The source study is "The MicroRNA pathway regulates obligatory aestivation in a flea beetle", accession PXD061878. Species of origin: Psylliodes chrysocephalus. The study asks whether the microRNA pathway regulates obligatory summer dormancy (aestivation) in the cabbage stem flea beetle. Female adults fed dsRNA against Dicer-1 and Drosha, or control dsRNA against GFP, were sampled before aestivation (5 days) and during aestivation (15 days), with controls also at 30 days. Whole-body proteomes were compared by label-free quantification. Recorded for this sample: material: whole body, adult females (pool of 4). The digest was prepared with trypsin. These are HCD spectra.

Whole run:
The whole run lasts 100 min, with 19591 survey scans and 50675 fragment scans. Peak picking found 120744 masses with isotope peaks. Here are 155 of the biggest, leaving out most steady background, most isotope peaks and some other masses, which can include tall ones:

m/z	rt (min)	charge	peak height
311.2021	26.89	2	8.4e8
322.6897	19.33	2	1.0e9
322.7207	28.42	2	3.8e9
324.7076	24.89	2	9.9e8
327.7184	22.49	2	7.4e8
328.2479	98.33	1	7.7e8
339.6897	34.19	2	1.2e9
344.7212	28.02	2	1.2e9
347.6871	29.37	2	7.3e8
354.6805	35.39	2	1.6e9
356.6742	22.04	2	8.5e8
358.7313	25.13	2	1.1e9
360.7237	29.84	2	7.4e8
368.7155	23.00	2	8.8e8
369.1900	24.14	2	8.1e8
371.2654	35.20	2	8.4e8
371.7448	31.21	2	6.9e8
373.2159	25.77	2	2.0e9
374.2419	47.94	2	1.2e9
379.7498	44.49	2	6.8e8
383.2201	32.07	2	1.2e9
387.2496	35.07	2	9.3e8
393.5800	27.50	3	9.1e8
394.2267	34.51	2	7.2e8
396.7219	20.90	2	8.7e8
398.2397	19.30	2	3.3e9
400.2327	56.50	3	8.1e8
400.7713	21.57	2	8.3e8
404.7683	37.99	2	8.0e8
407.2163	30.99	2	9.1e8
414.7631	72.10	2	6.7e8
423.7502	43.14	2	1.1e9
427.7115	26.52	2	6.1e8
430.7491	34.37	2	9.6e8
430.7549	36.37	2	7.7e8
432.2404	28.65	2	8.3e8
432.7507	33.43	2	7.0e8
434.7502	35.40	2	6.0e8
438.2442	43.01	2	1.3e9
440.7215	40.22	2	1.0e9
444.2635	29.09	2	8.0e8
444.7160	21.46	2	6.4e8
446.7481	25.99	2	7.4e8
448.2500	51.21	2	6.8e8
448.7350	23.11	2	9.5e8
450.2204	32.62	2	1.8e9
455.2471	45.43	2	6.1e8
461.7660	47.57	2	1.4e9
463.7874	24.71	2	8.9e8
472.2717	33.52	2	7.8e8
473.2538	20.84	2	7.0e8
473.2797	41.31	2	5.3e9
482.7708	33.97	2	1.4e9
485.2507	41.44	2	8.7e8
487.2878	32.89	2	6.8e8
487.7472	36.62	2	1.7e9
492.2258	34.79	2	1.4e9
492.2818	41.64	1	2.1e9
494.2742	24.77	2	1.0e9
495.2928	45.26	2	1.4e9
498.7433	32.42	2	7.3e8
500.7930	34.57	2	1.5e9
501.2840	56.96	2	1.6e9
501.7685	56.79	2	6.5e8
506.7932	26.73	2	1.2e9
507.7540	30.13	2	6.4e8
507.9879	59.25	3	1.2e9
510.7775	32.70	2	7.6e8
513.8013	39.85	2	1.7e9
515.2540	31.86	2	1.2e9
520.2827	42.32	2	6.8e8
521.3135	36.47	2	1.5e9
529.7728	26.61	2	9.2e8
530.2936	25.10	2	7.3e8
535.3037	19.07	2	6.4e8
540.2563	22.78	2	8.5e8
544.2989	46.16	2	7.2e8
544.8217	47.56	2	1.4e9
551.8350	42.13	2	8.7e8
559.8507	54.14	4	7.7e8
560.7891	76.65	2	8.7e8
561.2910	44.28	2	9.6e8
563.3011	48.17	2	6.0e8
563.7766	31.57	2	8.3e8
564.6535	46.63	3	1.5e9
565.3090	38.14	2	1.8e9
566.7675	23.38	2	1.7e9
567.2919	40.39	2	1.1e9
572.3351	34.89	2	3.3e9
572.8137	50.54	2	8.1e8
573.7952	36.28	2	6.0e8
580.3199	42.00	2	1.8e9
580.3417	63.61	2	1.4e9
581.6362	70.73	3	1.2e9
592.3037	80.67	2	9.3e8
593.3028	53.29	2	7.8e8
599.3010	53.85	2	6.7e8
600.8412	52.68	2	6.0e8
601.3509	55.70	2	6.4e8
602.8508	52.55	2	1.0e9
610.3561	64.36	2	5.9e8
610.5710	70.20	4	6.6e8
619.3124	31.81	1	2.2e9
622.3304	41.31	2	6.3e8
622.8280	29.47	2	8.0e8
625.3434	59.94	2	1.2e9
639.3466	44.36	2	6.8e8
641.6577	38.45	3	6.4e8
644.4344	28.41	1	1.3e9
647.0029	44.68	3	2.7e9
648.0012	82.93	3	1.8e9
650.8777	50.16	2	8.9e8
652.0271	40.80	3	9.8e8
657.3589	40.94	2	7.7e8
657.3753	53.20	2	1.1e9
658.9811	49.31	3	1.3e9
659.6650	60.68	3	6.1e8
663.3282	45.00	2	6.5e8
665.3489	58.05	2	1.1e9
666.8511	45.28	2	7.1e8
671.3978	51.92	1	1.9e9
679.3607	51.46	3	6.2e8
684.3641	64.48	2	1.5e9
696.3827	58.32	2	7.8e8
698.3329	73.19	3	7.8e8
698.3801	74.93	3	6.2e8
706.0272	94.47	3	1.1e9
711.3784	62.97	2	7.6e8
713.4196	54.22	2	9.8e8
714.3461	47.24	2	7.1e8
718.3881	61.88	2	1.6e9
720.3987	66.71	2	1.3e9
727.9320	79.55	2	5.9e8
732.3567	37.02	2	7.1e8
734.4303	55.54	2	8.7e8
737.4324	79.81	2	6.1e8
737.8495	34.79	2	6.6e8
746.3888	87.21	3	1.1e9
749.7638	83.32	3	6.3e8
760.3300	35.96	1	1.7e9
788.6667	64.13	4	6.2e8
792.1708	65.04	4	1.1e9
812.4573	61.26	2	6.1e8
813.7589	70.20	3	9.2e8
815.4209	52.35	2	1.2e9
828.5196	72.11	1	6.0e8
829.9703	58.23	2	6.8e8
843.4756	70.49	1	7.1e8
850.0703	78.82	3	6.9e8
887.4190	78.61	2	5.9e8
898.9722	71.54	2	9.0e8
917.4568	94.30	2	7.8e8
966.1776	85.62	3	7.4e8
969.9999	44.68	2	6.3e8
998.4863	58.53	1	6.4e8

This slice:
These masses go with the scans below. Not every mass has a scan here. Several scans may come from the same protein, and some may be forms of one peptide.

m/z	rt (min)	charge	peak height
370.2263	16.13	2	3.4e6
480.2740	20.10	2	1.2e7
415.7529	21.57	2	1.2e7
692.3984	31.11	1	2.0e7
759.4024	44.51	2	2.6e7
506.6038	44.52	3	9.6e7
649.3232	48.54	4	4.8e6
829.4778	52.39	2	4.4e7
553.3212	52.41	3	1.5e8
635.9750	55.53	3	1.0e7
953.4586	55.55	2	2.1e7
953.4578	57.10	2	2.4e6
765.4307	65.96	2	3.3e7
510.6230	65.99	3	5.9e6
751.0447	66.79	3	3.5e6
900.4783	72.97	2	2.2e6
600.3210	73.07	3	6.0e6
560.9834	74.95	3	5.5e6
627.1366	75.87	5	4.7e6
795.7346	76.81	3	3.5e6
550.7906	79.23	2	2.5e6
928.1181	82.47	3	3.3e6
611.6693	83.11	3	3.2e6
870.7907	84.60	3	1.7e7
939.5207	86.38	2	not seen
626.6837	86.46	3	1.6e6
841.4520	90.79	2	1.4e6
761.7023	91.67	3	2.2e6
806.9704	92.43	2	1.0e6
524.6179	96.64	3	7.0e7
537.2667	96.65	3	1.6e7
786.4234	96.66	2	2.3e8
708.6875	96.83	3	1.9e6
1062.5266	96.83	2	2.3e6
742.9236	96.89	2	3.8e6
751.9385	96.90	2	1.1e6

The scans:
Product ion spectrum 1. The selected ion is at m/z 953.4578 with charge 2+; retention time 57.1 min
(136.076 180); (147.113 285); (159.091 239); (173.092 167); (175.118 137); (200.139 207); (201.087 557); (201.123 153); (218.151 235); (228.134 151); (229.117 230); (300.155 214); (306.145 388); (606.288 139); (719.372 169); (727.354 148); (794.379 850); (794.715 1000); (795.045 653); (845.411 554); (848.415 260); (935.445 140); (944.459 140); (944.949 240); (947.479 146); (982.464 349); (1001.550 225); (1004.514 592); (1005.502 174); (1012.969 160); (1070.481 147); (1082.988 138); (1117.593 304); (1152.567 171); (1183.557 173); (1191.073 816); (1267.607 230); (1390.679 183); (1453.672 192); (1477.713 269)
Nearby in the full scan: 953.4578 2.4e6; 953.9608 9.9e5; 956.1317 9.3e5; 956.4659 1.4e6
Fragment annotation: 147.113 is y1 +K, 606.288 is y5, 719.372 is y6 +L, 848.415 is y7 +E, 947.479 is y8 +V, 1004.514 is y9 +G, 1117.593 is y10 +L, 1390.679 is y13 +GSE, 1477.713 is y14 +S, 201.087 is b2 +AE, 300.155 is b3 +V, 173.092 is a2, 944.459 is precursor-H2O++, 944.949 is precursor-NH3++
Top hit: AEVESGSELGVELQEAMK
Estimated probability: 98%
Also possible: nothing close
Source protein: Adenylate kinase (PSYICH_LOCUS9274, A0A9P0GFB1)

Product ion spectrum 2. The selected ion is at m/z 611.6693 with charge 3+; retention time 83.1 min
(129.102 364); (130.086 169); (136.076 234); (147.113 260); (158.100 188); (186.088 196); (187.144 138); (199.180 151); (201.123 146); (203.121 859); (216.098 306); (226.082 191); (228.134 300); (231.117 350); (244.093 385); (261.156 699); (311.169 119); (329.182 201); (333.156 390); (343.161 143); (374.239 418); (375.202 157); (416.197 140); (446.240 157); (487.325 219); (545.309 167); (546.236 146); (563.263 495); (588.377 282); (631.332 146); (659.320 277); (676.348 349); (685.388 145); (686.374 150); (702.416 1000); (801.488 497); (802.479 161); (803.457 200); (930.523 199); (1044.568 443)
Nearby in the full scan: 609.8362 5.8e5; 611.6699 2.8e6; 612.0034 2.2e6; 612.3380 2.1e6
Fragment annotation: 147.113 is y1 +K, 261.156 is y2 +N, 374.239 is y3 +L, 487.325 is y4 +L, 588.377 is y5 +T, 702.416 is y6 +N, 801.488 is y7 +V, 930.523 is y8 +E, 1044.568 is y9 +N, 231.117 is b2 +MV, 416.197 is b4 +AN, 563.263 is b5 +F, 676.348 is b6 +L, 129.102 is y1-H2O, 130.086 is y1-NH3, 685.388 is y6-NH3, 546.236 is b5-NH3, 659.320 is b6-NH3, 203.121 is a2, 186.088 is int(AN), 216.098 is int(NT), 226.082 is int(NE-H2O), 228.134 is int(IN), 244.093 is int(NE), 311.169 is int(NTL-H2O), 329.182 is int(NTL), 333.156 is int(ANF), 343.161 is int(NEV), 375.202 is int(NFL), 446.240 is int(ANFL)
Top hit: MVANFLINEVNTLLNK
Estimated probability: 99%
Also possible: nothing close
Source protein: Glutamyl-tRNA(Gln) amidotransferase subunit B, mitochondrial (PSYICH_LOCUS42, A0A9P0CET3)

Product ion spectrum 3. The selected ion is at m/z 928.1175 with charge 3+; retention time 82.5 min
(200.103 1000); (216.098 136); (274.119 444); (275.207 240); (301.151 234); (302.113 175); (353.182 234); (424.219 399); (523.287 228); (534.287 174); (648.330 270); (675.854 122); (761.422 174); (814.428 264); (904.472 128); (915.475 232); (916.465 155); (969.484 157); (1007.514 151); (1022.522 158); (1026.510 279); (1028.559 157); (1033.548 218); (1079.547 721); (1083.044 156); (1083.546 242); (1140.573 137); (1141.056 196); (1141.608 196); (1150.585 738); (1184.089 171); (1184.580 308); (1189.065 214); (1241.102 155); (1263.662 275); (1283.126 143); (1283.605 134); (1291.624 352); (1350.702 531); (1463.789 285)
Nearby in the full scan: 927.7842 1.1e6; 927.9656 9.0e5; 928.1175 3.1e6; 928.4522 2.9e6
Fragment annotation: 275.207 is y2 +KK, 534.287 is y5 +SGD, 648.330 is y6 +N, 761.422 is y7 +L, 1022.522 is y9 +NF, 1079.547 is y10 +G, 1150.585 is y11 +A, 1263.662 is y12 +L, 1350.702 is y13 +S, 675.854 is y13++, 1463.789 is y14 +L, 969.484 is y18++, 1026.510 is y19++ +N, 1083.044 is y20++ +L, 1140.573 is y21++ +D, 1184.089 is y22++ +S, 1241.102 is y23++ +N, 1291.624 is y24++ +T, 200.103 is b2 +AQ, 301.151 is b3 +T, 1283.126 is y24-NH3++, 216.098 is int(TN), 1083.546 is y20++ 13C
Top hit: AQTNSDLNMDDILSLAGNFLNSGDKK selected as M+1
Estimated probability: 99%
Also possible: nothing close
Source protein: Uncharacterized protein (PSYICH_LOCUS5921, A0A9P0CRJ8)

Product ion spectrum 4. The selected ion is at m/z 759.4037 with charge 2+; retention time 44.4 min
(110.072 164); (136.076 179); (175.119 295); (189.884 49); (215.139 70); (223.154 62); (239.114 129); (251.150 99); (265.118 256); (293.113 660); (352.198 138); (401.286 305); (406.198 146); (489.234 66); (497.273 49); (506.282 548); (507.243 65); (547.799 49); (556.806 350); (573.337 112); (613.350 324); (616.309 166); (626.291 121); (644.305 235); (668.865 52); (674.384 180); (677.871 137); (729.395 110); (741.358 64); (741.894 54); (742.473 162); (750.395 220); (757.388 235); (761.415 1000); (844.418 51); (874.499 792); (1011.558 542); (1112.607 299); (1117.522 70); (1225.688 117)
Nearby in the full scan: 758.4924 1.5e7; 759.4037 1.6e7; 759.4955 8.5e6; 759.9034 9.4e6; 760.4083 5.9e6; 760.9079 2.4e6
Fragment annotation: 175.119 is y1 +R, 401.286 is y3 +LL, 573.337 is y5 +GD, 674.384 is y6 +T, 761.415 is y7 +S, 874.499 is y8 +L, 1011.558 is y9 +H, 506.282 is y9++, 1112.607 is y10 +T, 556.806 is y10++, 1225.688 is y11 +L, 613.350 is y11++, 677.871 is y12++ +E, 293.113 is b2 +YE, 406.198 is b3 +L, 507.243 is b4 +T, 644.305 is b5 +H, 757.388 is b6 +L, 844.418 is b7 +S, 1117.522 is b10 +TGD, 497.273 is y9-H2O++, 547.799 is y10-H2O++, 668.865 is y12-H2O++, 489.234 is b4-H2O, 626.291 is b5-H2O, 265.118 is a2, 616.309 is a5, 729.395 is a6, 750.395 is precursor-H2O++, 215.139 is int(LT), 223.154 is int(HL-CO), 239.114 is int(TH), 251.150 is int(HL), 352.198 is int(LTH), 110.072 is imm(H), 136.076 is imm(Y)
Top hit: YELTHLSTGDLLR
Estimated probability: 99%
Also possible: nothing close
Source protein: Adenylate kinase (PSYICH_LOCUS9274, A0A9P0GFB1)

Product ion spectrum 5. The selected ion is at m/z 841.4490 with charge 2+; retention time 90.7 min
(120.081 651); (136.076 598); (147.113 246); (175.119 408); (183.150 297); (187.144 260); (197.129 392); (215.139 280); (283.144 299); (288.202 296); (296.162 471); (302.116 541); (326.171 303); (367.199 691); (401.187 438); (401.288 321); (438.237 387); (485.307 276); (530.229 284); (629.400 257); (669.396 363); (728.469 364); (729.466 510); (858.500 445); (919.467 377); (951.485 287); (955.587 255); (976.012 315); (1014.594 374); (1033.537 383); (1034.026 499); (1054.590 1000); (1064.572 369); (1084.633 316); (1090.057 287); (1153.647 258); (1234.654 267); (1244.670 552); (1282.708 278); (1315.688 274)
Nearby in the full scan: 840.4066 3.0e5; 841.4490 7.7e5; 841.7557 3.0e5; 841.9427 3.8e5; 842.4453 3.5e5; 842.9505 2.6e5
Fragment annotation: 175.119 is y1 +R, 288.202 is y2 +I, 401.288 is y3 +L, 629.400 is y5 +DI, 728.469 is y6 +V, 955.587 is y8 +NL, 1084.633 is y9 +E, 1244.670 is y10 +C(+57.02), 296.162 is b3 +(-17.03)-QAL, 367.199 is b4 +A, 438.237 is b5 +A
Top hit: (-17.03)-QALAAC(+57.02)ENLVDILIR
Estimated probability: 99%
Also possible: nothing close
Source protein: Protein HGH1 homolog (PSYICH_LOCUS12990, A0A9P0D480)

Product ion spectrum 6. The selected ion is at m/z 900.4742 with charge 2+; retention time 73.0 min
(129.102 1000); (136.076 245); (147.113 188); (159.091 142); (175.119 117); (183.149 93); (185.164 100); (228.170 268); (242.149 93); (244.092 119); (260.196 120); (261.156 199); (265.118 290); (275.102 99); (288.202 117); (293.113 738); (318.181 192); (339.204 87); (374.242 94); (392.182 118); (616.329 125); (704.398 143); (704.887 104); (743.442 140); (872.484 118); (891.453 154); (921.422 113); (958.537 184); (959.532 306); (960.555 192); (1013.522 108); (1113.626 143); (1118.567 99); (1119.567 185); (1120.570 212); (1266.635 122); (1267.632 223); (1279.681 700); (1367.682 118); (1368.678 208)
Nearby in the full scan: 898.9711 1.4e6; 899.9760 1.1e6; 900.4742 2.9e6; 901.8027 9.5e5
Fragment annotation: 147.113 is y1 +K, 260.196 is y2 +L, 1279.681 is y11, 293.113 is b2 +EY, 392.182 is b3 +V, 129.102 is y1-H2O, 275.102 is b2-H2O, 265.118 is a2, 136.076 is imm(Y)
Top hit: EYVKPAVMYIMDVLK selected as M+1
Estimated probability: 75%
Also possible: nothing close
Source protein: Uncharacterized protein (PSYICH_LOCUS5921, A0A9P0CRJ8), if the peptide is right

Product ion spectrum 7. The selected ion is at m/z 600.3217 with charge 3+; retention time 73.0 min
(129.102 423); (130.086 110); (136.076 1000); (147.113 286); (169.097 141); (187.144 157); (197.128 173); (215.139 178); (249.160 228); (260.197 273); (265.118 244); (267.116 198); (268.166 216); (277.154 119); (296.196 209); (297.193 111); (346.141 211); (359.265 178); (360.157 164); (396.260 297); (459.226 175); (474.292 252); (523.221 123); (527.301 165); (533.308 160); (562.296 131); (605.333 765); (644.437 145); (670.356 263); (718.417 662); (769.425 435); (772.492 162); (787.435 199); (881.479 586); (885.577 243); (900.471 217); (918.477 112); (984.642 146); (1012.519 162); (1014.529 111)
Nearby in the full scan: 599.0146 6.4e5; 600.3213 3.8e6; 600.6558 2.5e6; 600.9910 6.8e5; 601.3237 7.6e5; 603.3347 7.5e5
Fragment annotation: 147.113 is y1 +K, 260.197 is y2 +L, 359.265 is y3 +V, 474.292 is y4 +D, 605.333 is y5 +M, 718.417 is y6 +I, 881.479 is y7 +Y, 1012.519 is y8 +M, 787.435 is b7, 918.477 is b8 +M, 129.102 is y1-H2O, 130.086 is y1-NH3, 670.356 is b6-H2O, 769.425 is b7-H2O, 900.471 is b8-H2O, 265.118 is a2, 169.097 is int(PA), 249.160 is int(YI-CO), 268.166 is int(PAV), 277.154 is int(YI), 297.193 is int(KPA), 346.141 is int(MDV), 360.157 is int(IMD), 396.260 is int(VKPA), 459.226 is int(IMDV), 523.221 is int(YIMD), 136.076 is imm(Y)
Top hit: EYVKPAVMYIMDVLK
Estimated probability: 99%
Also possible: nothing close
Source protein: Uncharacterized protein (PSYICH_LOCUS5921, A0A9P0CRJ8)

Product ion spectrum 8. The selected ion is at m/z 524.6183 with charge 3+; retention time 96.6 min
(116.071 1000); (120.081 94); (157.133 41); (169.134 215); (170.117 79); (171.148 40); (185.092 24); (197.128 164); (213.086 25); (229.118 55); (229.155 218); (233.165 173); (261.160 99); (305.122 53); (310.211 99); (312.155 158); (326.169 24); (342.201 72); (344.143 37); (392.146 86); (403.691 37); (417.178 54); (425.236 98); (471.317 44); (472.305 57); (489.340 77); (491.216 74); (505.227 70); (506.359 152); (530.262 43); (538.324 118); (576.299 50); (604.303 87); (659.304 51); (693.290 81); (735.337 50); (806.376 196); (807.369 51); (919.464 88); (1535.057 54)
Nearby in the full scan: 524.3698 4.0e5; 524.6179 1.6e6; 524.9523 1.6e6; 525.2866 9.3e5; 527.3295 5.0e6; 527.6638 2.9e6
Fragment annotation: 116.071 is y1 +P, 229.155 is y2 +L, 261.160 is b2 +IF, 505.227 is b4 +ED, 604.303 is b5 +V, 735.337 is b6 +M, 806.376 is b7 +A, 919.464 is b8 +I, 310.211 is y3-H2O, 233.165 is a2, 576.299 is a5, 169.134 is int(PV-CO), 185.092 is int(DP-CO), 197.128 is int(PV), 213.086 is int(DP), 229.118 is int(LD), 312.155 is int(DPV), 326.169 is int(LDP), 342.201 is int(ILD), 344.143 is int(EDV), 392.146 is int(FED), 417.178 is int(DVMA), 491.216 is int(FEDV), 120.081 is imm(F)
Top hit: IFEDVMAILDPVLP
Estimated probability: 99%
Also possible: nothing close
Source protein: Adenylate kinase (PSYICH_LOCUS9274, A0A9P0GFB1)

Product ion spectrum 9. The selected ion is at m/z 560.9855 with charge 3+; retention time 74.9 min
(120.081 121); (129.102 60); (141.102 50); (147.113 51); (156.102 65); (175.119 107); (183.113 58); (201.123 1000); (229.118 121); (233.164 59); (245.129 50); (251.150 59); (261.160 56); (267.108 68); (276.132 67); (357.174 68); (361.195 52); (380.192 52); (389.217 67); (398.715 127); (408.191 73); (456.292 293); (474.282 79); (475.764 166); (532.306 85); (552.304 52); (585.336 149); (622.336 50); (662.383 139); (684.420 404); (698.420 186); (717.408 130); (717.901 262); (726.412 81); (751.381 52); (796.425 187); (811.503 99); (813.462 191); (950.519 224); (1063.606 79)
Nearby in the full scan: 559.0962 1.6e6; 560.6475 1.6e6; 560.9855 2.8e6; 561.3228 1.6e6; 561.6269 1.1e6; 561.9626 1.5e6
Fragment annotation: 175.119 is y1 +R, 456.292 is y4 +PLA, 585.336 is y5 +E, 698.420 is y6 +I, 811.503 is y7 +I
Top hit: LADTINLEIIEPLAR
Estimated probability: 90%
Also possible: nothing close
Source protein: Uncharacterized protein (PSYICH_LOCUS5921, A0A9P0CRJ8)
Likely also present: DIQFLLHEPIIWR (3+, m/z 560.65): 229.118 is b2, 357.174 is b3, 361.195 is y2, 474.282 is y3, 684.420 is y5, 813.462 is y6, 950.519 is y7, 1063.606 is y8

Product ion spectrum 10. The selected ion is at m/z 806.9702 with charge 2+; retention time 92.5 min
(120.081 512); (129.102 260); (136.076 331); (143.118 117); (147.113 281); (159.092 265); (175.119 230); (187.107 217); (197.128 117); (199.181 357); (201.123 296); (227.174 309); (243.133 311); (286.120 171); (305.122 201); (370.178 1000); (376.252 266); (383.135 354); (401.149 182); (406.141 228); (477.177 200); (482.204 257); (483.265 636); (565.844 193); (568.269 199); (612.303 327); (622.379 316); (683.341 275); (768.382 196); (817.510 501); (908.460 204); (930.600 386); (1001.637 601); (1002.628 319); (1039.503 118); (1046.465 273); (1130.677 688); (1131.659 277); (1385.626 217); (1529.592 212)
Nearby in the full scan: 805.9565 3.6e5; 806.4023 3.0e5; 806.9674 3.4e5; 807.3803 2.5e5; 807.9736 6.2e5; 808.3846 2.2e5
Fragment annotation: 147.113 is y1 +K, 376.252 is y3 +TK, 817.510 is y7, 930.600 is y8 +I, 1001.637 is y9 +A, 1130.677 is y10 +E, 565.844 is y10++, 622.379 is y11++ +L, 370.178 is b3 +C(+39.99)IL, 483.265 is b4 +L, 612.303 is b5 +E, 683.341 is b6 +A, 129.102 is y1-H2O, 199.181 is int(IL-CO), 201.123 is int(VT), 227.174 is int(IL), 243.133 is int(LE)
Top hit: C(+39.99)ILLEAITQLVTKK
Estimated probability: 70%
Also possible: nothing close
Source protein: Protein HGH1 homolog (PSYICH_LOCUS12990, A0A9P0D480), if the peptide is right

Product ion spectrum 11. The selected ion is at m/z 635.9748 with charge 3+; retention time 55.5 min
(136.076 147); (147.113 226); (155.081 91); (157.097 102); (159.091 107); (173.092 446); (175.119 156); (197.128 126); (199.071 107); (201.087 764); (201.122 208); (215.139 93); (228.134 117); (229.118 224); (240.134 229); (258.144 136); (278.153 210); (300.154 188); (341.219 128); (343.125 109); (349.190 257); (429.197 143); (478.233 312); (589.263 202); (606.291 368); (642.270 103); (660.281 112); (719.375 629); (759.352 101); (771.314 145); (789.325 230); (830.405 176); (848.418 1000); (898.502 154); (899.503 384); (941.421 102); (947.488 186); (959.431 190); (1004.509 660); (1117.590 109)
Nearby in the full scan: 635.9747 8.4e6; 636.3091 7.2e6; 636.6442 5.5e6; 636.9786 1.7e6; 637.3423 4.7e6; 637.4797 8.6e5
Same neutral mass as scan 1, in a different charge state, but 2 min earlier. Shared peaks include scan 1's b3, y1, y5, y6, y7, y8, y9 and y10.
Fragment annotation: 147.113 is y1 +K, 278.153 is y2 +M, 349.190 is y3 +A, 478.233 is y4 +E, 606.291 is y5 +Q, 719.375 is y6 +L, 848.418 is y7 +E, 947.488 is y8 +V, 1004.509 is y9 +G, 1117.590 is y10 +L, 201.087 is b2 +AE, 300.154 is b3 +V, 429.197 is b4 +E, 660.281 is b7 +SGS, 789.325 is b8 +E, 959.431 is b10 +LG, 589.263 is y5-NH3, 830.405 is y7-H2O, 642.270 is b7-H2O, 771.314 is b8-H2O, 941.421 is b10-H2O, 173.092 is a2, 157.097 is int(GV), 201.122 is int(EV-CO), 229.118 is int(EV)
Top hit: AEVESGSELGVELQEAMK
Estimated probability: 99%
Also possible: nothing close
Source protein: Adenylate kinase (PSYICH_LOCUS9274, A0A9P0GFB1)

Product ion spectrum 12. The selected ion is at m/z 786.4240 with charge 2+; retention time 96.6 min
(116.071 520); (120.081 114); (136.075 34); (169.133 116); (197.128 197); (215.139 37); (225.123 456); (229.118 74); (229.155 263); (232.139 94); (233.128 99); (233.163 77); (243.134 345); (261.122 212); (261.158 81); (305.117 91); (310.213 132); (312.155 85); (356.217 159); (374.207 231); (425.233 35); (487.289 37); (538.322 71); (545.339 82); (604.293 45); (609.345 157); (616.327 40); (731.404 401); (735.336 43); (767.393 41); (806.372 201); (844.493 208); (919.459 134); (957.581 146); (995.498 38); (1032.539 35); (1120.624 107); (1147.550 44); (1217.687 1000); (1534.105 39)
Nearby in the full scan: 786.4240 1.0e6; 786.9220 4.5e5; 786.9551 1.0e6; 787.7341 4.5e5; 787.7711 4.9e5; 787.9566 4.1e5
The same neutral mass as scan 8, in a different charge state and at about the same time. Shared peaks include that scan's b2, b5, b6, b7, b8, y1 and y2.
Fragment annotation: 116.071 is y1 +P, 229.155 is y2 +L, 261.158 is b2 +IF, 604.293 is b5 +EDV, 735.336 is b6 +M, 806.372 is b7 +A, 919.459 is b8 +I, 1032.539 is b9 +L, 1147.550 is b10 +D, 310.213 is y3-H2O, 233.163 is a2, 312.155 is int(DPV), 120.081 is imm(F)
Top hit: IFEDVMAILDPVLP
Estimated probability: 99%
Also possible: nothing close
Source protein: Adenylate kinase (PSYICH_LOCUS9274, A0A9P0GFB1)

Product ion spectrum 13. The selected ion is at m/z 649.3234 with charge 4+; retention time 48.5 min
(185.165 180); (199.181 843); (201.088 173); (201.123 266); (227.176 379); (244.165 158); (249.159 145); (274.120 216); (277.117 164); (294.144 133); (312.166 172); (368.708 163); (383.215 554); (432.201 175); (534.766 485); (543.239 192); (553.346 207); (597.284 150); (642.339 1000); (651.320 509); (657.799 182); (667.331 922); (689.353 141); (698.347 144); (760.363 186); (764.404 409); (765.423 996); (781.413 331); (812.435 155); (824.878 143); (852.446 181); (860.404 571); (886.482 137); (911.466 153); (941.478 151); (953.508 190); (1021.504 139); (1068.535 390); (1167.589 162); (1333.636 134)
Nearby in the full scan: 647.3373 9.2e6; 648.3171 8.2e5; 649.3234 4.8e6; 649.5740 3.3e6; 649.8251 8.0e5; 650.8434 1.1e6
Fragment annotation: 553.346 is y5, 765.423 is y7 +PN(+0.98), 383.215 is y7++, 852.446 is y8 +S, 953.508 is y9 +T, 1068.535 is y10 +D, 534.766 is y10++, 1167.589 is y11 +V, 651.320 is b6, 764.404 is b7 +L, 911.466 is b8 +F, 657.799 is b11++ +ENC(+57.02)
Top hit: NSVHNVLFENC(+57.02)LVDTSPN(+0.98)GIHVK
Estimated probability: 85%
Also possible: nothing close
Source protein: endo-polygalacturonase (PSYICH_LOCUS15098, A0A9P0DF86)

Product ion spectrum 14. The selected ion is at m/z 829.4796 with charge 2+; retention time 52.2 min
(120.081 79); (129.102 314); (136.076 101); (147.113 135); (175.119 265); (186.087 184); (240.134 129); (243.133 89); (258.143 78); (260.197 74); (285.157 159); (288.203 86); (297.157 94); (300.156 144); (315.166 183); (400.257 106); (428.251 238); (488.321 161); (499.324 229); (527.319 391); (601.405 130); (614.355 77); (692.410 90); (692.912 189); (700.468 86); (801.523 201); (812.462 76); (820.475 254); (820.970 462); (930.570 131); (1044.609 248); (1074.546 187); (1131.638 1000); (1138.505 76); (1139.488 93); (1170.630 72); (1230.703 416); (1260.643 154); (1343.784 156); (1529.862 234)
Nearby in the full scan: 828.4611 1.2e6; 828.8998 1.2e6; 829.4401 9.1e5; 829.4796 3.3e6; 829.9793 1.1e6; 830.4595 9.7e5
Fragment annotation: 175.119 is y1 +R, 288.203 is y2 +L, 488.321 is y4 +SI, 601.405 is y5 +L, 700.468 is y6 +V, 801.523 is y7 +T, 930.570 is y8 +E, 1044.609 is y9 +N, 1131.638 is y10 +S, 1230.703 is y11 +V, 1343.784 is y12 +L, 1529.862 is y14 +GE, 315.166 is b3 +KGE, 428.251 is b4 +L, 527.319 is b5 +V, 614.355 is b6 +S, 1170.630 is b11, 297.157 is b3-H2O, 400.257 is a4, 499.324 is a5, 820.475 is precursor-H2O++, 820.970 is precursor-NH3++, 243.133 is int(EL), 300.156 is int(GEL)
Top hit: KGELVSNETVLSILR
Estimated probability: 99%
Also possible: nothing close
Source protein: Adenylate kinase (PSYICH_LOCUS9274, A0A9P0GFB1)

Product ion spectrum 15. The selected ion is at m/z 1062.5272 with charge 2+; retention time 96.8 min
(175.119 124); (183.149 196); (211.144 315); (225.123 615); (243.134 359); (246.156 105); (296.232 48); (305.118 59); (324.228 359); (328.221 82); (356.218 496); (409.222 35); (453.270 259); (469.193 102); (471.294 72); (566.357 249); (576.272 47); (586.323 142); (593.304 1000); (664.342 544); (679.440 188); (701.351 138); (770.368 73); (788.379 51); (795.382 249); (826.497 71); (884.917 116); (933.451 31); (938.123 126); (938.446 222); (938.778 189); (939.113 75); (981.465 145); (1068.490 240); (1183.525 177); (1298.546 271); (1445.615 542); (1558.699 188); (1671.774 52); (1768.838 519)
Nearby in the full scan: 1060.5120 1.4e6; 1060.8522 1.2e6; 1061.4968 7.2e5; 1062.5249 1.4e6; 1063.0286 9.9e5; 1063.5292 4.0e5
Fragment annotation: 175.119 is y1 +R, 246.156 is y2 +A, 409.222 is y3 +Y, 593.304 is y5 +PS, 664.342 is y6 +A, 795.382 is y7 +M, 981.465 is y8 +W, 1068.490 is y9 +S, 1183.525 is y10 +D, 1298.546 is y11 +D, 1445.615 is y12 +F, 1558.699 is y13 +L, 1671.774 is y14 +L, 1768.838 is y15 +P, 884.917 is y15++, 243.134 is b2 +(+42.01)-SL, 356.218 is b3 +L, 453.270 is b4 +P, 566.357 is b5 +L, 679.440 is b6 +L, 576.272 is y5-NH3, 225.123 is b2-H2O, 328.221 is a3, 183.149 is int(LP-CO), 211.144 is int(LP), 324.228 is int(LLP), 471.294 is int(PLLF), 586.323 is int(PLLFD), 701.351 is int(PLLFDD)
Top hit: (+42.01)-SLLPLLFDDSWMAPSYAR
Estimated probability: 99%
Also possible: nothing close
Source protein: SHSP domain-containing protein (PSYICH_LOCUS5132, A0A9P0GBV1)

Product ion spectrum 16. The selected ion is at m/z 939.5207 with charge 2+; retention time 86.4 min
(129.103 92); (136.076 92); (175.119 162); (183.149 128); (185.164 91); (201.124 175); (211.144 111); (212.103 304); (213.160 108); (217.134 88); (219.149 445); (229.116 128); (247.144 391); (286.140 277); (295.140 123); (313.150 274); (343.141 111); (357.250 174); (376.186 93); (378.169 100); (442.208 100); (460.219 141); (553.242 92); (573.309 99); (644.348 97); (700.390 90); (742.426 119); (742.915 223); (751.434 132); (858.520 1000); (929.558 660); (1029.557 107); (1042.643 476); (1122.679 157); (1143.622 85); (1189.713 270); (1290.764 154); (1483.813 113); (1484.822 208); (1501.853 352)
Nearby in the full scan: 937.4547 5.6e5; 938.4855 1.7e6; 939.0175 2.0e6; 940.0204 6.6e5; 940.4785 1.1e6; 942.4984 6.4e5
Fragment annotation: 175.119 is y1 +R, 858.520 is y7, 929.558 is y8 +A, 1042.643 is y9 +L, 1189.713 is y10 +F, 1290.764 is y11 +T, 1501.853 is y13 +PN, 751.434 is y13++, 247.144 is b2 +FV, 376.186 is b3 +E, 1484.822 is y13-NH3, 742.426 is y13-H2O++, 742.915 is y13-NH3++, 219.149 is a2, 185.164 is int(VI-CO), 201.124 is int(VE-CO), 212.103 is int(PN), 213.160 is int(VI), 229.116 is int(VE), 295.140 is int(PNT-H2O), 313.150 is int(PNT), 460.219 is int(PNTF)
Top hit: FVEPNTFLAPFLNVIR selected as M+1
Estimated probability: 99%
Also possible: nothing close
Source protein: SEC7 domain-containing protein (PSYICH_LOCUS6533, A0A9P0CM67)

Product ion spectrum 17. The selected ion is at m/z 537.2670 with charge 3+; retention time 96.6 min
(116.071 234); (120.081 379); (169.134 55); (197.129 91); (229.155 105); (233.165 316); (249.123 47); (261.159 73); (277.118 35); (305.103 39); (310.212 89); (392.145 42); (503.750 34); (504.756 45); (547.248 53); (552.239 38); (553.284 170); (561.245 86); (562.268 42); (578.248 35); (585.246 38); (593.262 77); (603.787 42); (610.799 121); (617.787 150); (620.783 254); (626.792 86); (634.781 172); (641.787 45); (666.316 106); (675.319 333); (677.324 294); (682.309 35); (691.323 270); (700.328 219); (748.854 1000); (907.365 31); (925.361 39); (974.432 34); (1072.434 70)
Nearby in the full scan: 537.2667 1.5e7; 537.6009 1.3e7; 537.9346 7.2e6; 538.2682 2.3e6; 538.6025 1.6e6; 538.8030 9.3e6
Fragment annotation: 116.071 is y1 +P, 229.155 is y2 +L, 578.248 is y5 +D(+37.95)PV, 691.323 is y6 +L, 261.159 is b2 +IF, 310.212 is y3-H2O, 233.165 is a2, 392.145 is int(FED), 120.081 is imm(F)
Top hit: IFEDVMAILDPVLP with a calcium ion in place of two protons (+37.947 Da) (unlocalised)
Estimated probability: 40%
Also possible: nothing close
Source protein: Adenylate kinase (PSYICH_LOCUS9274, A0A9P0GFB1), if the peptide is right

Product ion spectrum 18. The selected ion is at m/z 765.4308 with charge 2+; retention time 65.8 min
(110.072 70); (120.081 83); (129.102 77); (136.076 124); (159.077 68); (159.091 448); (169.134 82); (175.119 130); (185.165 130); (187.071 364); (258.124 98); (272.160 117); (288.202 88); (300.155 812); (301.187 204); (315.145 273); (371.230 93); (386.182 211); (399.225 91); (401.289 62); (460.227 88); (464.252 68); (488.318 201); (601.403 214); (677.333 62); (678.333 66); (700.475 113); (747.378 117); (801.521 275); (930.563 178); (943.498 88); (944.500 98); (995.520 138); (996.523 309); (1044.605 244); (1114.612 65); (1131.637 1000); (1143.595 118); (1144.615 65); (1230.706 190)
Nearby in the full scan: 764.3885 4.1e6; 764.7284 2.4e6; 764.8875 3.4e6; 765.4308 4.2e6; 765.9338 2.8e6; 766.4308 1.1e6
Relative to scan 14, this peptide measures about 128.10 Da lighter. The peaks in common include that scan's y4, y5, y6, y7, y8, y9, y10 and y11. Shifted by that mass: scan 14's b3 to 187.071 (b2 here), b4 to 300.155 (b3 here), b5 to 399.225 (b4 here).
Fragment annotation: 175.119 is y1 +R, 288.202 is y2 +L, 401.289 is y3 +I, 488.318 is y4 +S, 601.403 is y5 +L, 700.475 is y6 +V, 801.521 is y7 +T, 930.563 is y8 +E, 1044.605 is y9 +N, 1131.637 is y10 +S, 1230.706 is y11 +V, 187.071 is b2 +GE, 300.155 is b3 +L, 399.225 is b4 +V, 1114.612 is y10-NH3, 159.077 is a2, 272.160 is a3, 371.230 is a4
Top hit: GELVSNETVLSILR
Estimated probability: 99%
Also possible: nothing close
Source protein: Adenylate kinase (PSYICH_LOCUS9274, A0A9P0GFB1)

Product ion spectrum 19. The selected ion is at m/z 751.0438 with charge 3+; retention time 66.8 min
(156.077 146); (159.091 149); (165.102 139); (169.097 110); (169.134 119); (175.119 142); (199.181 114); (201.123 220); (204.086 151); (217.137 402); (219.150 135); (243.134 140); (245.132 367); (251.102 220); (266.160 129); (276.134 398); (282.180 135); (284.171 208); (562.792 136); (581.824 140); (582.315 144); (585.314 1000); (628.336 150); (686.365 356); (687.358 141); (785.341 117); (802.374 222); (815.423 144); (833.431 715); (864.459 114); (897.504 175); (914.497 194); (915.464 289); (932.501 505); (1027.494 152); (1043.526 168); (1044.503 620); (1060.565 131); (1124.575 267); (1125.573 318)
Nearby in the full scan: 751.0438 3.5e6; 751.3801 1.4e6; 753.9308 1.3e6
Fragment annotation: 284.171 is y2 +HK, 585.314 is y5 +PGF, 686.365 is y6 +T, 833.431 is y7 +F, 932.501 is y8 +V, 1060.565 is y9 +Q, 169.097 is b2 +AP, 282.180 is b3 +L, 802.374 is b8, 915.464 is b9 +L, 1044.503 is b10 +E, 266.160 is y2-H2O, 815.423 is y7-H2O, 914.497 is y8-H2O, 1043.526 is y9-NH3, 785.341 is b8-NH3, 243.134 is int(LE), 276.134 is int(FQ)
Top hit: APLANDGYLEFQVFTPGFHK
Estimated probability: 99%
Also possible: nothing close
Source protein: Glutamyl-tRNA(Gln) amidotransferase subunit B, mitochondrial (PSYICH_LOCUS42, A0A9P0CET3)

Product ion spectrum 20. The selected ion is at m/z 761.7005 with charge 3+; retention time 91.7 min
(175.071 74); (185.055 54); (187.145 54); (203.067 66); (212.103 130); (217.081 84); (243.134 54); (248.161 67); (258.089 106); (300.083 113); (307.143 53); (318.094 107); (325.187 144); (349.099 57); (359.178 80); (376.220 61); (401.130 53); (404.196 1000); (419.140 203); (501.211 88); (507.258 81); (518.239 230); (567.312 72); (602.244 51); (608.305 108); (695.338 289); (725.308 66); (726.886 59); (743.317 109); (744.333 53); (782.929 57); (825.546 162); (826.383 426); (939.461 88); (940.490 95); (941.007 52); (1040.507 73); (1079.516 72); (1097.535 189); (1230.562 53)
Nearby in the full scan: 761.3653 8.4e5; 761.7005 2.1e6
Fragment annotation: 248.161 is y2 +TK, 376.220 is y3 +Q, 507.258 is y4 +M, 608.305 is y5 +T, 695.338 is y6 +S, 826.383 is y7 +M, 939.461 is y8 +I, 1040.507 is y9 +T, 1097.535 is y10 +G, 203.067 is b2 +DS, 318.094 is b3 +D, 419.140 is b4 +T, 743.317 is b7 +PNI, 1079.516 is y10-H2O, 185.055 is b2-H2O, 300.083 is b3-H2O, 401.130 is b4-H2O, 725.308 is b7-H2O, 175.071 is a2, 212.103 is int(PN), 217.081 is int(DT), 243.134 is int(LE), 325.187 is int(PNI), 567.312 is int(PNILE)
Top hit: DSDTPNILESLGTIMSTMQTK selected as M+1
Estimated probability: 99%
Also possible: nothing close
Source protein: Uncharacterized protein (PSYICH_LOCUS5921, A0A9P0CRJ8)

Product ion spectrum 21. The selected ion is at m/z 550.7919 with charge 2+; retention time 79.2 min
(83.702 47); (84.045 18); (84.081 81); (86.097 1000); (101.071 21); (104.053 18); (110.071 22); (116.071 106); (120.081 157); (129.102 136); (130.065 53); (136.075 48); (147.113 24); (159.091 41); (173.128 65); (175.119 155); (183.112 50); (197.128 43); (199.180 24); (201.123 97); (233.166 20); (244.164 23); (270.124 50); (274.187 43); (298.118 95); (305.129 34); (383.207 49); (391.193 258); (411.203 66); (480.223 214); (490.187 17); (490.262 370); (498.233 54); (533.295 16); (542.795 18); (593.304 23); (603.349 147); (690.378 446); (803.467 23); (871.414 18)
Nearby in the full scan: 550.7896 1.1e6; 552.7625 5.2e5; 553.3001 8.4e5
Fragment annotation: 175.119 is y1 +R, 391.193 is y3 +TD, 490.262 is y4 +V, 603.349 is y5 +L, 690.378 is y6 +S, 803.467 is y7 +I, 298.118 is b2 +(-17.03)-QW, 411.203 is b3 +I, 498.233 is b4 +S, 480.223 is b4-H2O, 593.304 is b5-H2O, 84.045 is a1, 270.124 is a2, 383.207 is a3, 173.128 is int(IS-CO), 183.112 is int(IS-H2O), 201.123 is int(IS), 86.097 is imm(L/I), 101.071 is imm(Q), 159.091 is imm(W)
Top hit: (-17.03)-QWISLVTDR
Estimated probability: 99%
Also possible: nothing close
Source protein: Uncharacterized protein (PSYICH_LOCUS5921, A0A9P0CRJ8)

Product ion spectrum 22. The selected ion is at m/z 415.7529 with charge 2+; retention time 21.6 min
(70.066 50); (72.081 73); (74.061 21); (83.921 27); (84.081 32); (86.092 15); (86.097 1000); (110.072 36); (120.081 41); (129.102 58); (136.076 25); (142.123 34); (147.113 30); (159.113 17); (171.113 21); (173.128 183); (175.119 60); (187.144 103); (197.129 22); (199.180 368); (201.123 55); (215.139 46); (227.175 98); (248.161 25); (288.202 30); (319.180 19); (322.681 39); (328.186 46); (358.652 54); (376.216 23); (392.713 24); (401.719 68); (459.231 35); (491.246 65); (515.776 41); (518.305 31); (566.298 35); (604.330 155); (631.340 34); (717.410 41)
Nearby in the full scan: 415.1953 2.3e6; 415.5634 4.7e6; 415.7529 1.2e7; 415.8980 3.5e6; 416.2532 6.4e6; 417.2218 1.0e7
Fragment annotation: 147.113 is y1 +K, 248.161 is y2 +T, 376.216 is y3 +Q, 491.246 is y4 +D, 604.330 is y5 +I, 717.410 is y6 +L, 227.175 is b2 +IL, 129.102 is y1-H2O, 199.180 is a2, 74.061 is imm(T), 84.081 is imm(K-NH3), 86.097 is imm(L/I)
Top hit: ILIDQTK
Estimated probability: 99%
Also possible: nothing close
Source protein: K Homology domain-containing protein (PSYICH_LOCUS14399, A0A9P0D9W0)

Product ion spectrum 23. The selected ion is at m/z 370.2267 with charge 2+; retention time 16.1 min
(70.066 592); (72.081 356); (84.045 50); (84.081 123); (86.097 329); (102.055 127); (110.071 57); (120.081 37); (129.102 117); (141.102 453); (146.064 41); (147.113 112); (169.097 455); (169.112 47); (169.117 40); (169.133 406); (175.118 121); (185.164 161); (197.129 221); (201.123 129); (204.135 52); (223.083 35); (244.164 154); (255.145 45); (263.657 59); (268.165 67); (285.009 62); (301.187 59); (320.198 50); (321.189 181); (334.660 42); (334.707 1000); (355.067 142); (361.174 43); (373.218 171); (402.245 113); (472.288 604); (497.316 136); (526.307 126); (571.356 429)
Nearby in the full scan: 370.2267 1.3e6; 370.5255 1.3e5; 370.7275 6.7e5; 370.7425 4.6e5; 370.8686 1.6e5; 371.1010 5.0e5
Fragment annotation: 175.118 is y1 +R, 373.218 is y3 +TP, 472.288 is y4 +V, 571.356 is y5 +V, 334.707 is y6++ +P, 169.097 is b2 +AP, 268.165 is b3 +V, 255.145 is y2-NH3, 141.102 is a2, 169.133 is int(PV-CO), 197.129 is int(PV), 201.123 is int(VT), 70.066 is imm(P), 72.081 is imm(V)
Top hit: APVVTPR
Estimated probability: 85%
Also possible: nothing close
Source protein: K Homology domain-containing protein (PSYICH_LOCUS14399, A0A9P0D9W0)

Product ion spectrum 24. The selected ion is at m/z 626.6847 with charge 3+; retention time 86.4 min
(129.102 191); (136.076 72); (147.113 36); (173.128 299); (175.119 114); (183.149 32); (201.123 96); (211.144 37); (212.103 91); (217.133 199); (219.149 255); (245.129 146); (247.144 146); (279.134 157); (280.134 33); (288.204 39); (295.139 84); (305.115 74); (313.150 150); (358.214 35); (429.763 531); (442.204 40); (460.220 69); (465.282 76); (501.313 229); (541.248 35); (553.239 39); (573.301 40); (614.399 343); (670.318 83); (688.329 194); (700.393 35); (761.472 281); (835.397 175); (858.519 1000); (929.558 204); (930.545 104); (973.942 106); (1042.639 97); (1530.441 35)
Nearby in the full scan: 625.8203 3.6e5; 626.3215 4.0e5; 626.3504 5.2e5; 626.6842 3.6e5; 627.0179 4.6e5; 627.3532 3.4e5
Fragment annotation: 175.119 is y1 +R, 288.204 is y2 +I, 501.313 is y4 +NV, 614.399 is y5 +L, 761.472 is y6 +F, 858.519 is y7 +P, 429.763 is y7++, 929.558 is y8 +A, 465.282 is y8++, 1042.639 is y9 +L, 247.144 is b2 +FV, 688.329 is b6, 835.397 is b7 +F, 670.318 is b6-H2O, 219.149 is a2, 212.103 is int(PN), 217.133 is int(PF-CO), 245.129 is int(PF), 295.139 is int(PNT-H2O), 313.150 is int(PNT), 358.214 is int(PFL), 460.220 is int(PNTF), 573.301 is int(PNTFL)
Top hit: FVEPNTFLAPFLNVIR selected as M+1
Estimated probability: 99%
Also possible: nothing close
Source protein: SEC7 domain-containing protein (PSYICH_LOCUS6533, A0A9P0CM67)

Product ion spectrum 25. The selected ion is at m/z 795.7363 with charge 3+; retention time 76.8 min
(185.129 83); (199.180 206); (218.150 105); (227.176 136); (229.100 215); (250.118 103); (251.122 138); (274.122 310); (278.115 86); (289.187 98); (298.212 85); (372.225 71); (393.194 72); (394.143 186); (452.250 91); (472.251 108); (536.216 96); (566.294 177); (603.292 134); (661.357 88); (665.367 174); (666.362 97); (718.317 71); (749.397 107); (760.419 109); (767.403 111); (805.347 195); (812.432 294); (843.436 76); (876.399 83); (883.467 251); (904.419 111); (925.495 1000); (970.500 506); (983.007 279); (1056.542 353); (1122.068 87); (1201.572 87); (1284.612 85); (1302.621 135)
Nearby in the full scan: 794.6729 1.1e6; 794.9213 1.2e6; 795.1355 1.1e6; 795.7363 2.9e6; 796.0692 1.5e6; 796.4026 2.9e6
Fragment annotation: 218.150 is y2 +AK, 289.187 is y3 +A, 452.250 is y4 +Y, 566.294 is y5 +N, 665.367 is y6 +V, 812.432 is y7 +F, 883.467 is y8 +A, 970.500 is y9 +S, 925.495 is y17++, 983.007 is y18++ +D, 1056.542 is y19++ +F, 1122.068 is y20++ +M, 274.122 is b3 +AAM, 536.216 is b5 +FD, 876.399 is b8 +PSR, 1201.572 is b11 +PVE, 1302.621 is b12 +T, 1284.612 is b12-H2O, 250.118 is int(NY-CO), 278.115 is int(NY), 394.143 is int(MFD), 666.362 is int(PSRPVE)
Top hit: AAMFDPSRPVETISAFVNYAAK
Estimated probability: 99%
Also possible: nothing close
Source protein: Uncharacterized protein (PSYICH_LOCUS5921, A0A9P0CRJ8)

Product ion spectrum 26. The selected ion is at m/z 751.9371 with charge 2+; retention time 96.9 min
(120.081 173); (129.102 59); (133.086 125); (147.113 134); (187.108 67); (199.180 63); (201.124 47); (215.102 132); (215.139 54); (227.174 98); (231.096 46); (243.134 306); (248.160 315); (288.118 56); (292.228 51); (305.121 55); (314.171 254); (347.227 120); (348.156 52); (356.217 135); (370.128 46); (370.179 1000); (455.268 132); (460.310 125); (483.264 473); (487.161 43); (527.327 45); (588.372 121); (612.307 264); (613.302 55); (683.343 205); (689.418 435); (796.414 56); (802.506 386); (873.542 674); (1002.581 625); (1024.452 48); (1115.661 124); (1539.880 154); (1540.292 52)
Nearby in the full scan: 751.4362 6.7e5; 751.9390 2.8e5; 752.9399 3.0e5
Fragment annotation: 147.113 is y1 +K, 248.160 is y2 +T, 347.227 is y3 +V, 460.310 is y4 +L, 588.372 is y5 +Q, 689.418 is y6 +T, 802.506 is y7 +I, 873.542 is y8 +A, 1002.581 is y9 +E, 1115.661 is y10 +L, 129.102 is y1-H2O, 199.180 is int(IL-CO), 201.124 is int(VT), 215.139 is int(IT), 227.174 is int(IL), 243.134 is int(LE), 314.171 is int(LEA), 356.217 is int(LLE)
Top hit: C(+57.02)ILLEAITQLVTK selected as M+1
Estimated probability: 99%
Also possible: nothing close
Source protein: Protein HGH1 homolog (PSYICH_LOCUS12990, A0A9P0D480)

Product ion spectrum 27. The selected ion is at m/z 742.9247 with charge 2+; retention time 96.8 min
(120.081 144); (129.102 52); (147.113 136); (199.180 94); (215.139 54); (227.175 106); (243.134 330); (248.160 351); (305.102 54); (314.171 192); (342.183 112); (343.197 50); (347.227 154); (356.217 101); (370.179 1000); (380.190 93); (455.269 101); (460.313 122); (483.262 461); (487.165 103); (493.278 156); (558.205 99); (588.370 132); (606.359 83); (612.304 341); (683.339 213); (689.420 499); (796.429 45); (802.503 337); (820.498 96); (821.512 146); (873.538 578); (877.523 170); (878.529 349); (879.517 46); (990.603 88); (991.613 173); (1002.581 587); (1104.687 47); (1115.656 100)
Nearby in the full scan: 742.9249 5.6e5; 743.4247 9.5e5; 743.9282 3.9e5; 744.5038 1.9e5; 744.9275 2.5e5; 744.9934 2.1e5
Fragment annotation: 147.113 is y1 +K, 248.160 is y2 +T, 347.227 is y3 +V, 460.313 is y4 +L, 588.370 is y5 +Q, 689.420 is y6 +T, 802.503 is y7 +I, 873.538 is y8 +A, 1002.581 is y9 +E, 1115.656 is y10 +L, 370.179 is b3 +C(+39.99)IL, 483.262 is b4 +L, 612.304 is b5 +E, 683.339 is b6 +A, 796.429 is b7 +I, 129.102 is y1-H2O, 493.278 is y9-NH3++, 606.359 is y11-NH3++, 342.183 is a3, 455.269 is a4, 199.180 is int(IL-CO), 215.139 is int(IT), 227.175 is int(IL), 243.134 is int(LE), 314.171 is int(LEA), 343.197 is int(ITQ), 356.217 is int(LLE)
Top hit: C(+39.99)ILLEAITQLVTK
Estimated probability: 70%
Also possible: nothing close
Source protein: Protein HGH1 homolog (PSYICH_LOCUS12990, A0A9P0D480), if the peptide is right

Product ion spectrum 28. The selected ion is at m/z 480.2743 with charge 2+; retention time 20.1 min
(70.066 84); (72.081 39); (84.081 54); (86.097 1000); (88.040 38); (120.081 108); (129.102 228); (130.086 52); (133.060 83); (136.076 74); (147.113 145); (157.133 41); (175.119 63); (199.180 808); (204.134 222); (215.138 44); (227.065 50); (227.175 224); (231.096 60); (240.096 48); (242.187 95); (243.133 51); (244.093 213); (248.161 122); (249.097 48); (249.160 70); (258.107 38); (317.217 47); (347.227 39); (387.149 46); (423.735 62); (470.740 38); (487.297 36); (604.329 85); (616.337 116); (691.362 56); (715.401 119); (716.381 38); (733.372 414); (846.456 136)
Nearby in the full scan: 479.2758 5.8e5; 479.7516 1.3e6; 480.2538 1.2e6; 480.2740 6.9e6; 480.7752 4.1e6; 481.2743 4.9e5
Fragment annotation: 147.113 is y1 +K, 248.161 is y2 +T, 347.227 is y3 +V, 604.329 is y5 +QE, 733.372 is y6 +E, 846.456 is y7 +L, 423.735 is y7++, 227.175 is b2 +LL, 129.102 is y1-H2O, 130.086 is y1-NH3, 199.180 is a2, 215.138 is int(LE-CO), 240.096 is int(EQ-H2O), 243.133 is int(LE), 258.107 is int(EQ), 387.149 is int(EQE), 72.081 is imm(V), 84.081 is imm(K-NH3), 86.097 is imm(L/I)
Top hit: LLEQEVTK
Estimated probability: 99%
Also possible: nothing close
Source protein: K Homology domain-containing protein (PSYICH_LOCUS14399, A0A9P0D9W0)

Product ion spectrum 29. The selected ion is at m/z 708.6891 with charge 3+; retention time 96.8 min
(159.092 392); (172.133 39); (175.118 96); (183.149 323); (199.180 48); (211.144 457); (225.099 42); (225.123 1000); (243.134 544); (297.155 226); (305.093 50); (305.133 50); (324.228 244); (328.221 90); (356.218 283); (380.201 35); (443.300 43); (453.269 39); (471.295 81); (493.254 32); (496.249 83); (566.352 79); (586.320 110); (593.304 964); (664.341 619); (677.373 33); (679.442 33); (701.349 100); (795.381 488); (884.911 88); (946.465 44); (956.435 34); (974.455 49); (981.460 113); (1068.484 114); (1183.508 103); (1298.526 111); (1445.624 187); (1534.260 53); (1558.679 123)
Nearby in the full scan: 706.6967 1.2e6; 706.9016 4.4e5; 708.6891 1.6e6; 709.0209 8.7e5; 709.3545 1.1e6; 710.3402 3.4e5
The same neutral mass as scan 15, in a different charge state and at about the same time. The peaks in common include scan 15's y7, y8, y9, y10, y11, y12, y13 and y15++.
Fragment annotation: 175.118 is y1 +R, 496.249 is y4 +SYA, 593.304 is y5 +P, 297.155 is y5++, 664.341 is y6 +A, 795.381 is y7 +M, 981.460 is y8 +W, 1068.484 is y9 +S, 1183.508 is y10 +D, 1298.526 is y11 +D, 1445.624 is y12 +F, 1558.679 is y13 +L, 884.911 is y15++ +PL, 243.134 is b2 +(+42.01)-SL, 356.218 is b3 +L, 453.269 is b4 +P, 566.352 is b5 +L, 679.442 is b6 +L, 225.123 is b2-H2O, 328.221 is a3, 183.149 is int(LP-CO), 211.144 is int(LP), 324.228 is int(LLP), 471.295 is int(PLLF), 586.320 is int(PLLFD), 701.349 is int(PLLFDD), 159.092 is imm(W)
Top hit: (+42.01)-SLLPLLFDDSWMAPSYAR
Estimated probability: 99%
Also possible: nothing close
Source protein: SHSP domain-containing protein (PSYICH_LOCUS5132, A0A9P0GBV1)

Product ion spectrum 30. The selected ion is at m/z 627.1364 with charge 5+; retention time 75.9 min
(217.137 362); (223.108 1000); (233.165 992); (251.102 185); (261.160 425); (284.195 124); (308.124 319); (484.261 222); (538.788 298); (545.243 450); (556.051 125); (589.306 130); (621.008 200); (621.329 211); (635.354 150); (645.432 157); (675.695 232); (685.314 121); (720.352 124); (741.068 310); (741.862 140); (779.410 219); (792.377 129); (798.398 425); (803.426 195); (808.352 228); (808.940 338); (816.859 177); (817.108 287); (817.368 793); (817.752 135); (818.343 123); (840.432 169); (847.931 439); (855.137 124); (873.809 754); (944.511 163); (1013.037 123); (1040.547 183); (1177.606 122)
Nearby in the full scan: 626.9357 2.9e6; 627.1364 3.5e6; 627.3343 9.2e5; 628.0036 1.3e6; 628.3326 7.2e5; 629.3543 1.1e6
Fragment annotation: 484.261 is y4, 840.432 is y8, 1040.547 is y10 +SI, 1177.606 is y11 +H, 589.306 is y11++, 808.940 is y15++, 944.511 is y18++ +ASI, 1013.037 is y19++ +H, 675.695 is y19+++, 741.068 is y21+++ +PV, 779.410 is y22+++ +D, 817.108 is y23+++ +L, 873.809 is y25+++ +GL, 261.160 is b2 +FL, 233.165 is a2, 223.108 is int(SY-CO), 251.102 is int(SY), 308.124 is int(SYG)
Top hit: FLSYGLLDPVHASIPQTIHSIADAVTHAR selected as M+2
Estimated probability: 90%
Also possible: nothing close
Source protein: SEC7 domain-containing protein (PSYICH_LOCUS6533, A0A9P0CM67)

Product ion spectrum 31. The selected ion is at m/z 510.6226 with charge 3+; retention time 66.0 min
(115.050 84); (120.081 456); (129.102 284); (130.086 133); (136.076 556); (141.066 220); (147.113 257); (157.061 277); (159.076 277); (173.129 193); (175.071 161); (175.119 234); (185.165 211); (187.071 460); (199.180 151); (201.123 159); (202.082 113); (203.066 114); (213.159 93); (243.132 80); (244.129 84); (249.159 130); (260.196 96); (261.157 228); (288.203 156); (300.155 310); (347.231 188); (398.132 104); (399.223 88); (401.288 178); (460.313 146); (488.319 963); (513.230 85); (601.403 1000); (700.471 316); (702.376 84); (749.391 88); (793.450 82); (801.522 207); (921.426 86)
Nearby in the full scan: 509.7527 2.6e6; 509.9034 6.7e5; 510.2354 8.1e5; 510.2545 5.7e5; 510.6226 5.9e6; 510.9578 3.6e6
The same neutral mass as scan 18, in a different charge state and at about the same time. The peaks in common include scan 18's b4, y1, y2, y3, y4, y5, y6 and y7.
Fragment annotation: 175.119 is y1 +R, 288.203 is y2 +L, 401.288 is y3 +I, 488.319 is y4 +S, 601.403 is y5 +L, 700.471 is y6 +V, 801.522 is y7 +T, 187.071 is b2 +GE, 300.155 is b3 +L, 399.223 is b4 +V, 159.076 is a2, 173.129 is int(TV-CO), 185.165 is int(LV-CO), 201.123 is int(TV), 202.082 is int(SN), 213.159 is int(LV), 243.132 is int(EL)
Top hit: GELVSNETVLSILR
Estimated probability: 99%
Also possible: nothing close
Source protein: Adenylate kinase (PSYICH_LOCUS9274, A0A9P0GFB1)

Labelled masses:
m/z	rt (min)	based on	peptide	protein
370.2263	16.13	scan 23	APVVTPR	K Homology domain-containing protein (A0A9P0D9W0)
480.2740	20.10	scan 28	LLEQEVTK	K Homology domain-containing protein (A0A9P0D9W0)
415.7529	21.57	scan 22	ILIDQTK	K Homology domain-containing protein (A0A9P0D9W0)
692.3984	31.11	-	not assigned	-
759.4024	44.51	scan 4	YELTHLSTGDLLR	Adenylate kinase (A0A9P0GFB1)
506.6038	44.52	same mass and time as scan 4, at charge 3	YELTHLSTGDLLR	Adenylate kinase (A0A9P0GFB1)
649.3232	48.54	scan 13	NSVHNVLFENC(+57.02)LVDTSPN(+0.98)GIHVK	endo-polygalacturonase (A0A9P0DF86)
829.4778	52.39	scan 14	KGELVSNETVLSILR	Adenylate kinase (A0A9P0GFB1)
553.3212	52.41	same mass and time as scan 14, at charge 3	KGELVSNETVLSILR	Adenylate kinase (A0A9P0GFB1)
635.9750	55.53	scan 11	AEVESGSELGVELQEAMK	Adenylate kinase (A0A9P0GFB1)
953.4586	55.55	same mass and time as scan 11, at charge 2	AEVESGSELGVELQEAMK	Adenylate kinase (A0A9P0GFB1)
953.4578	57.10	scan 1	AEVESGSELGVELQEAMK	Adenylate kinase (A0A9P0GFB1)
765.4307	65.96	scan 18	GELVSNETVLSILR	Adenylate kinase (A0A9P0GFB1)
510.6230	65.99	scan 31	GELVSNETVLSILR	Adenylate kinase (A0A9P0GFB1)
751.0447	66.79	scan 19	APLANDGYLEFQVFTPGFHK	Glutamyl-tRNA(Gln) amidotransferase subunit B, mitochondrial (A0A9P0CET3)
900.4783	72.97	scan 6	EYVKPAVMYIMDVLK selected as M+1 (uncertain)	Uncharacterized protein (A0A9P0CRJ8), if the peptide is right
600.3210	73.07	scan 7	EYVKPAVMYIMDVLK	Uncharacterized protein (A0A9P0CRJ8)
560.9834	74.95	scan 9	LADTINLEIIEPLAR	Uncharacterized protein (A0A9P0CRJ8)
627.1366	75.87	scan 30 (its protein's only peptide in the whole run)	FLSYGLLDPVHASIPQTIHSIADAVTHAR selected as M+2	SEC7 domain-containing protein (A0A9P0CM67) (rests on one peptide)
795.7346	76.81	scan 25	AAMFDPSRPVETISAFVNYAAK	Uncharacterized protein (A0A9P0CRJ8)
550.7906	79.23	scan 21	(-17.03)-QWISLVTDR	Uncharacterized protein (A0A9P0CRJ8)
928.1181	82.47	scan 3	AQTNSDLNMDDILSLAGNFLNSGDKK selected as M+1	Uncharacterized protein (A0A9P0CRJ8)
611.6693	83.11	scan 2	MVANFLINEVNTLLNK	Glutamyl-tRNA(Gln) amidotransferase subunit B, mitochondrial (A0A9P0CET3)
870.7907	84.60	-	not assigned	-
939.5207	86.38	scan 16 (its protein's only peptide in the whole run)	FVEPNTFLAPFLNVIR selected as M+1	SEC7 domain-containing protein (A0A9P0CM67) (rests on one peptide)
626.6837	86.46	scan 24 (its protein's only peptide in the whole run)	FVEPNTFLAPFLNVIR selected as M+1	SEC7 domain-containing protein (A0A9P0CM67) (rests on one peptide)
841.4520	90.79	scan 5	(-17.03)-QALAAC(+57.02)ENLVDILIR	Protein HGH1 homolog (A0A9P0D480)
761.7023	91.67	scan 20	DSDTPNILESLGTIMSTMQTK selected as M+1	Uncharacterized protein (A0A9P0CRJ8)
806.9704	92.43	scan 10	C(+39.99)ILLEAITQLVTKK (uncertain)	Protein HGH1 homolog (A0A9P0D480), if the peptide is right
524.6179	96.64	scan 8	IFEDVMAILDPVLP	Adenylate kinase (A0A9P0GFB1)
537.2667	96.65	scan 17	IFEDVMAILDPVLP plus a calcium ion in place of two protons (+37.947 Da), site not determined (only a guess)	Adenylate kinase (A0A9P0GFB1), if the peptide is right
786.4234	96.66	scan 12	IFEDVMAILDPVLP	Adenylate kinase (A0A9P0GFB1)
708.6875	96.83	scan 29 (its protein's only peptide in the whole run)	(+42.01)-SLLPLLFDDSWMAPSYAR	SHSP domain-containing protein (A0A9P0GBV1) (rests on one peptide)
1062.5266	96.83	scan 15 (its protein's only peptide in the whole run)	(+42.01)-SLLPLLFDDSWMAPSYAR	SHSP domain-containing protein (A0A9P0GBV1) (rests on one peptide)
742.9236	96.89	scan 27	C(+39.99)ILLEAITQLVTK (uncertain)	Protein HGH1 homolog (A0A9P0D480), if the peptide is right
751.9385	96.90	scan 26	C(+57.02)ILLEAITQLVTK selected as M+1	Protein HGH1 homolog (A0A9P0D480)

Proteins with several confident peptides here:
- Scans 1, 4, 8, 11, 12, 14, 18 and 31: 5 peptides of Adenylate kinase (PSYICH_LOCUS9274, A0A9P0GFB1). These scans cover residues 158-203 and 306-319 of its 319 residues. Scan 17 may belong here too.
- Scans 2 and 19: 2 peptides of Glutamyl-tRNA(Gln) amidotransferase subunit B, mitochondrial (PSYICH_LOCUS42, A0A9P0CET3). These scans cover residues 123-142 and 379-394 of its 515 residues.
- Scans 3, 7, 9, 20, 21 and 25: 6 peptides of Uncharacterized protein (PSYICH_LOCUS5921, A0A9P0CRJ8). These scans cover residues 109-129, 312-337, 439-447, 484-505, 516-530 and 551-565 of its 665 residues. Scan 6 may belong here too.
- Scans 5 and 26: 2 peptides of Protein HGH1 homolog (PSYICH_LOCUS12990, A0A9P0D480). These scans cover residues 282-294 and 321-335 of its 370 residues. Scans 10 and 27 may belong here too.
- Scans 16, 24 and 30: 2 peptides of SEC7 domain-containing protein (PSYICH_LOCUS6533, A0A9P0CM67). These scans cover residues 60-75 and 94-122 of its 1621 residues.
- Scans 22, 23 and 28: 3 peptides of K Homology domain-containing protein (PSYICH_LOCUS14399, A0A9P0D9W0). These scans cover residues 54-60, 67-74 and 281-287 of its 392 residues.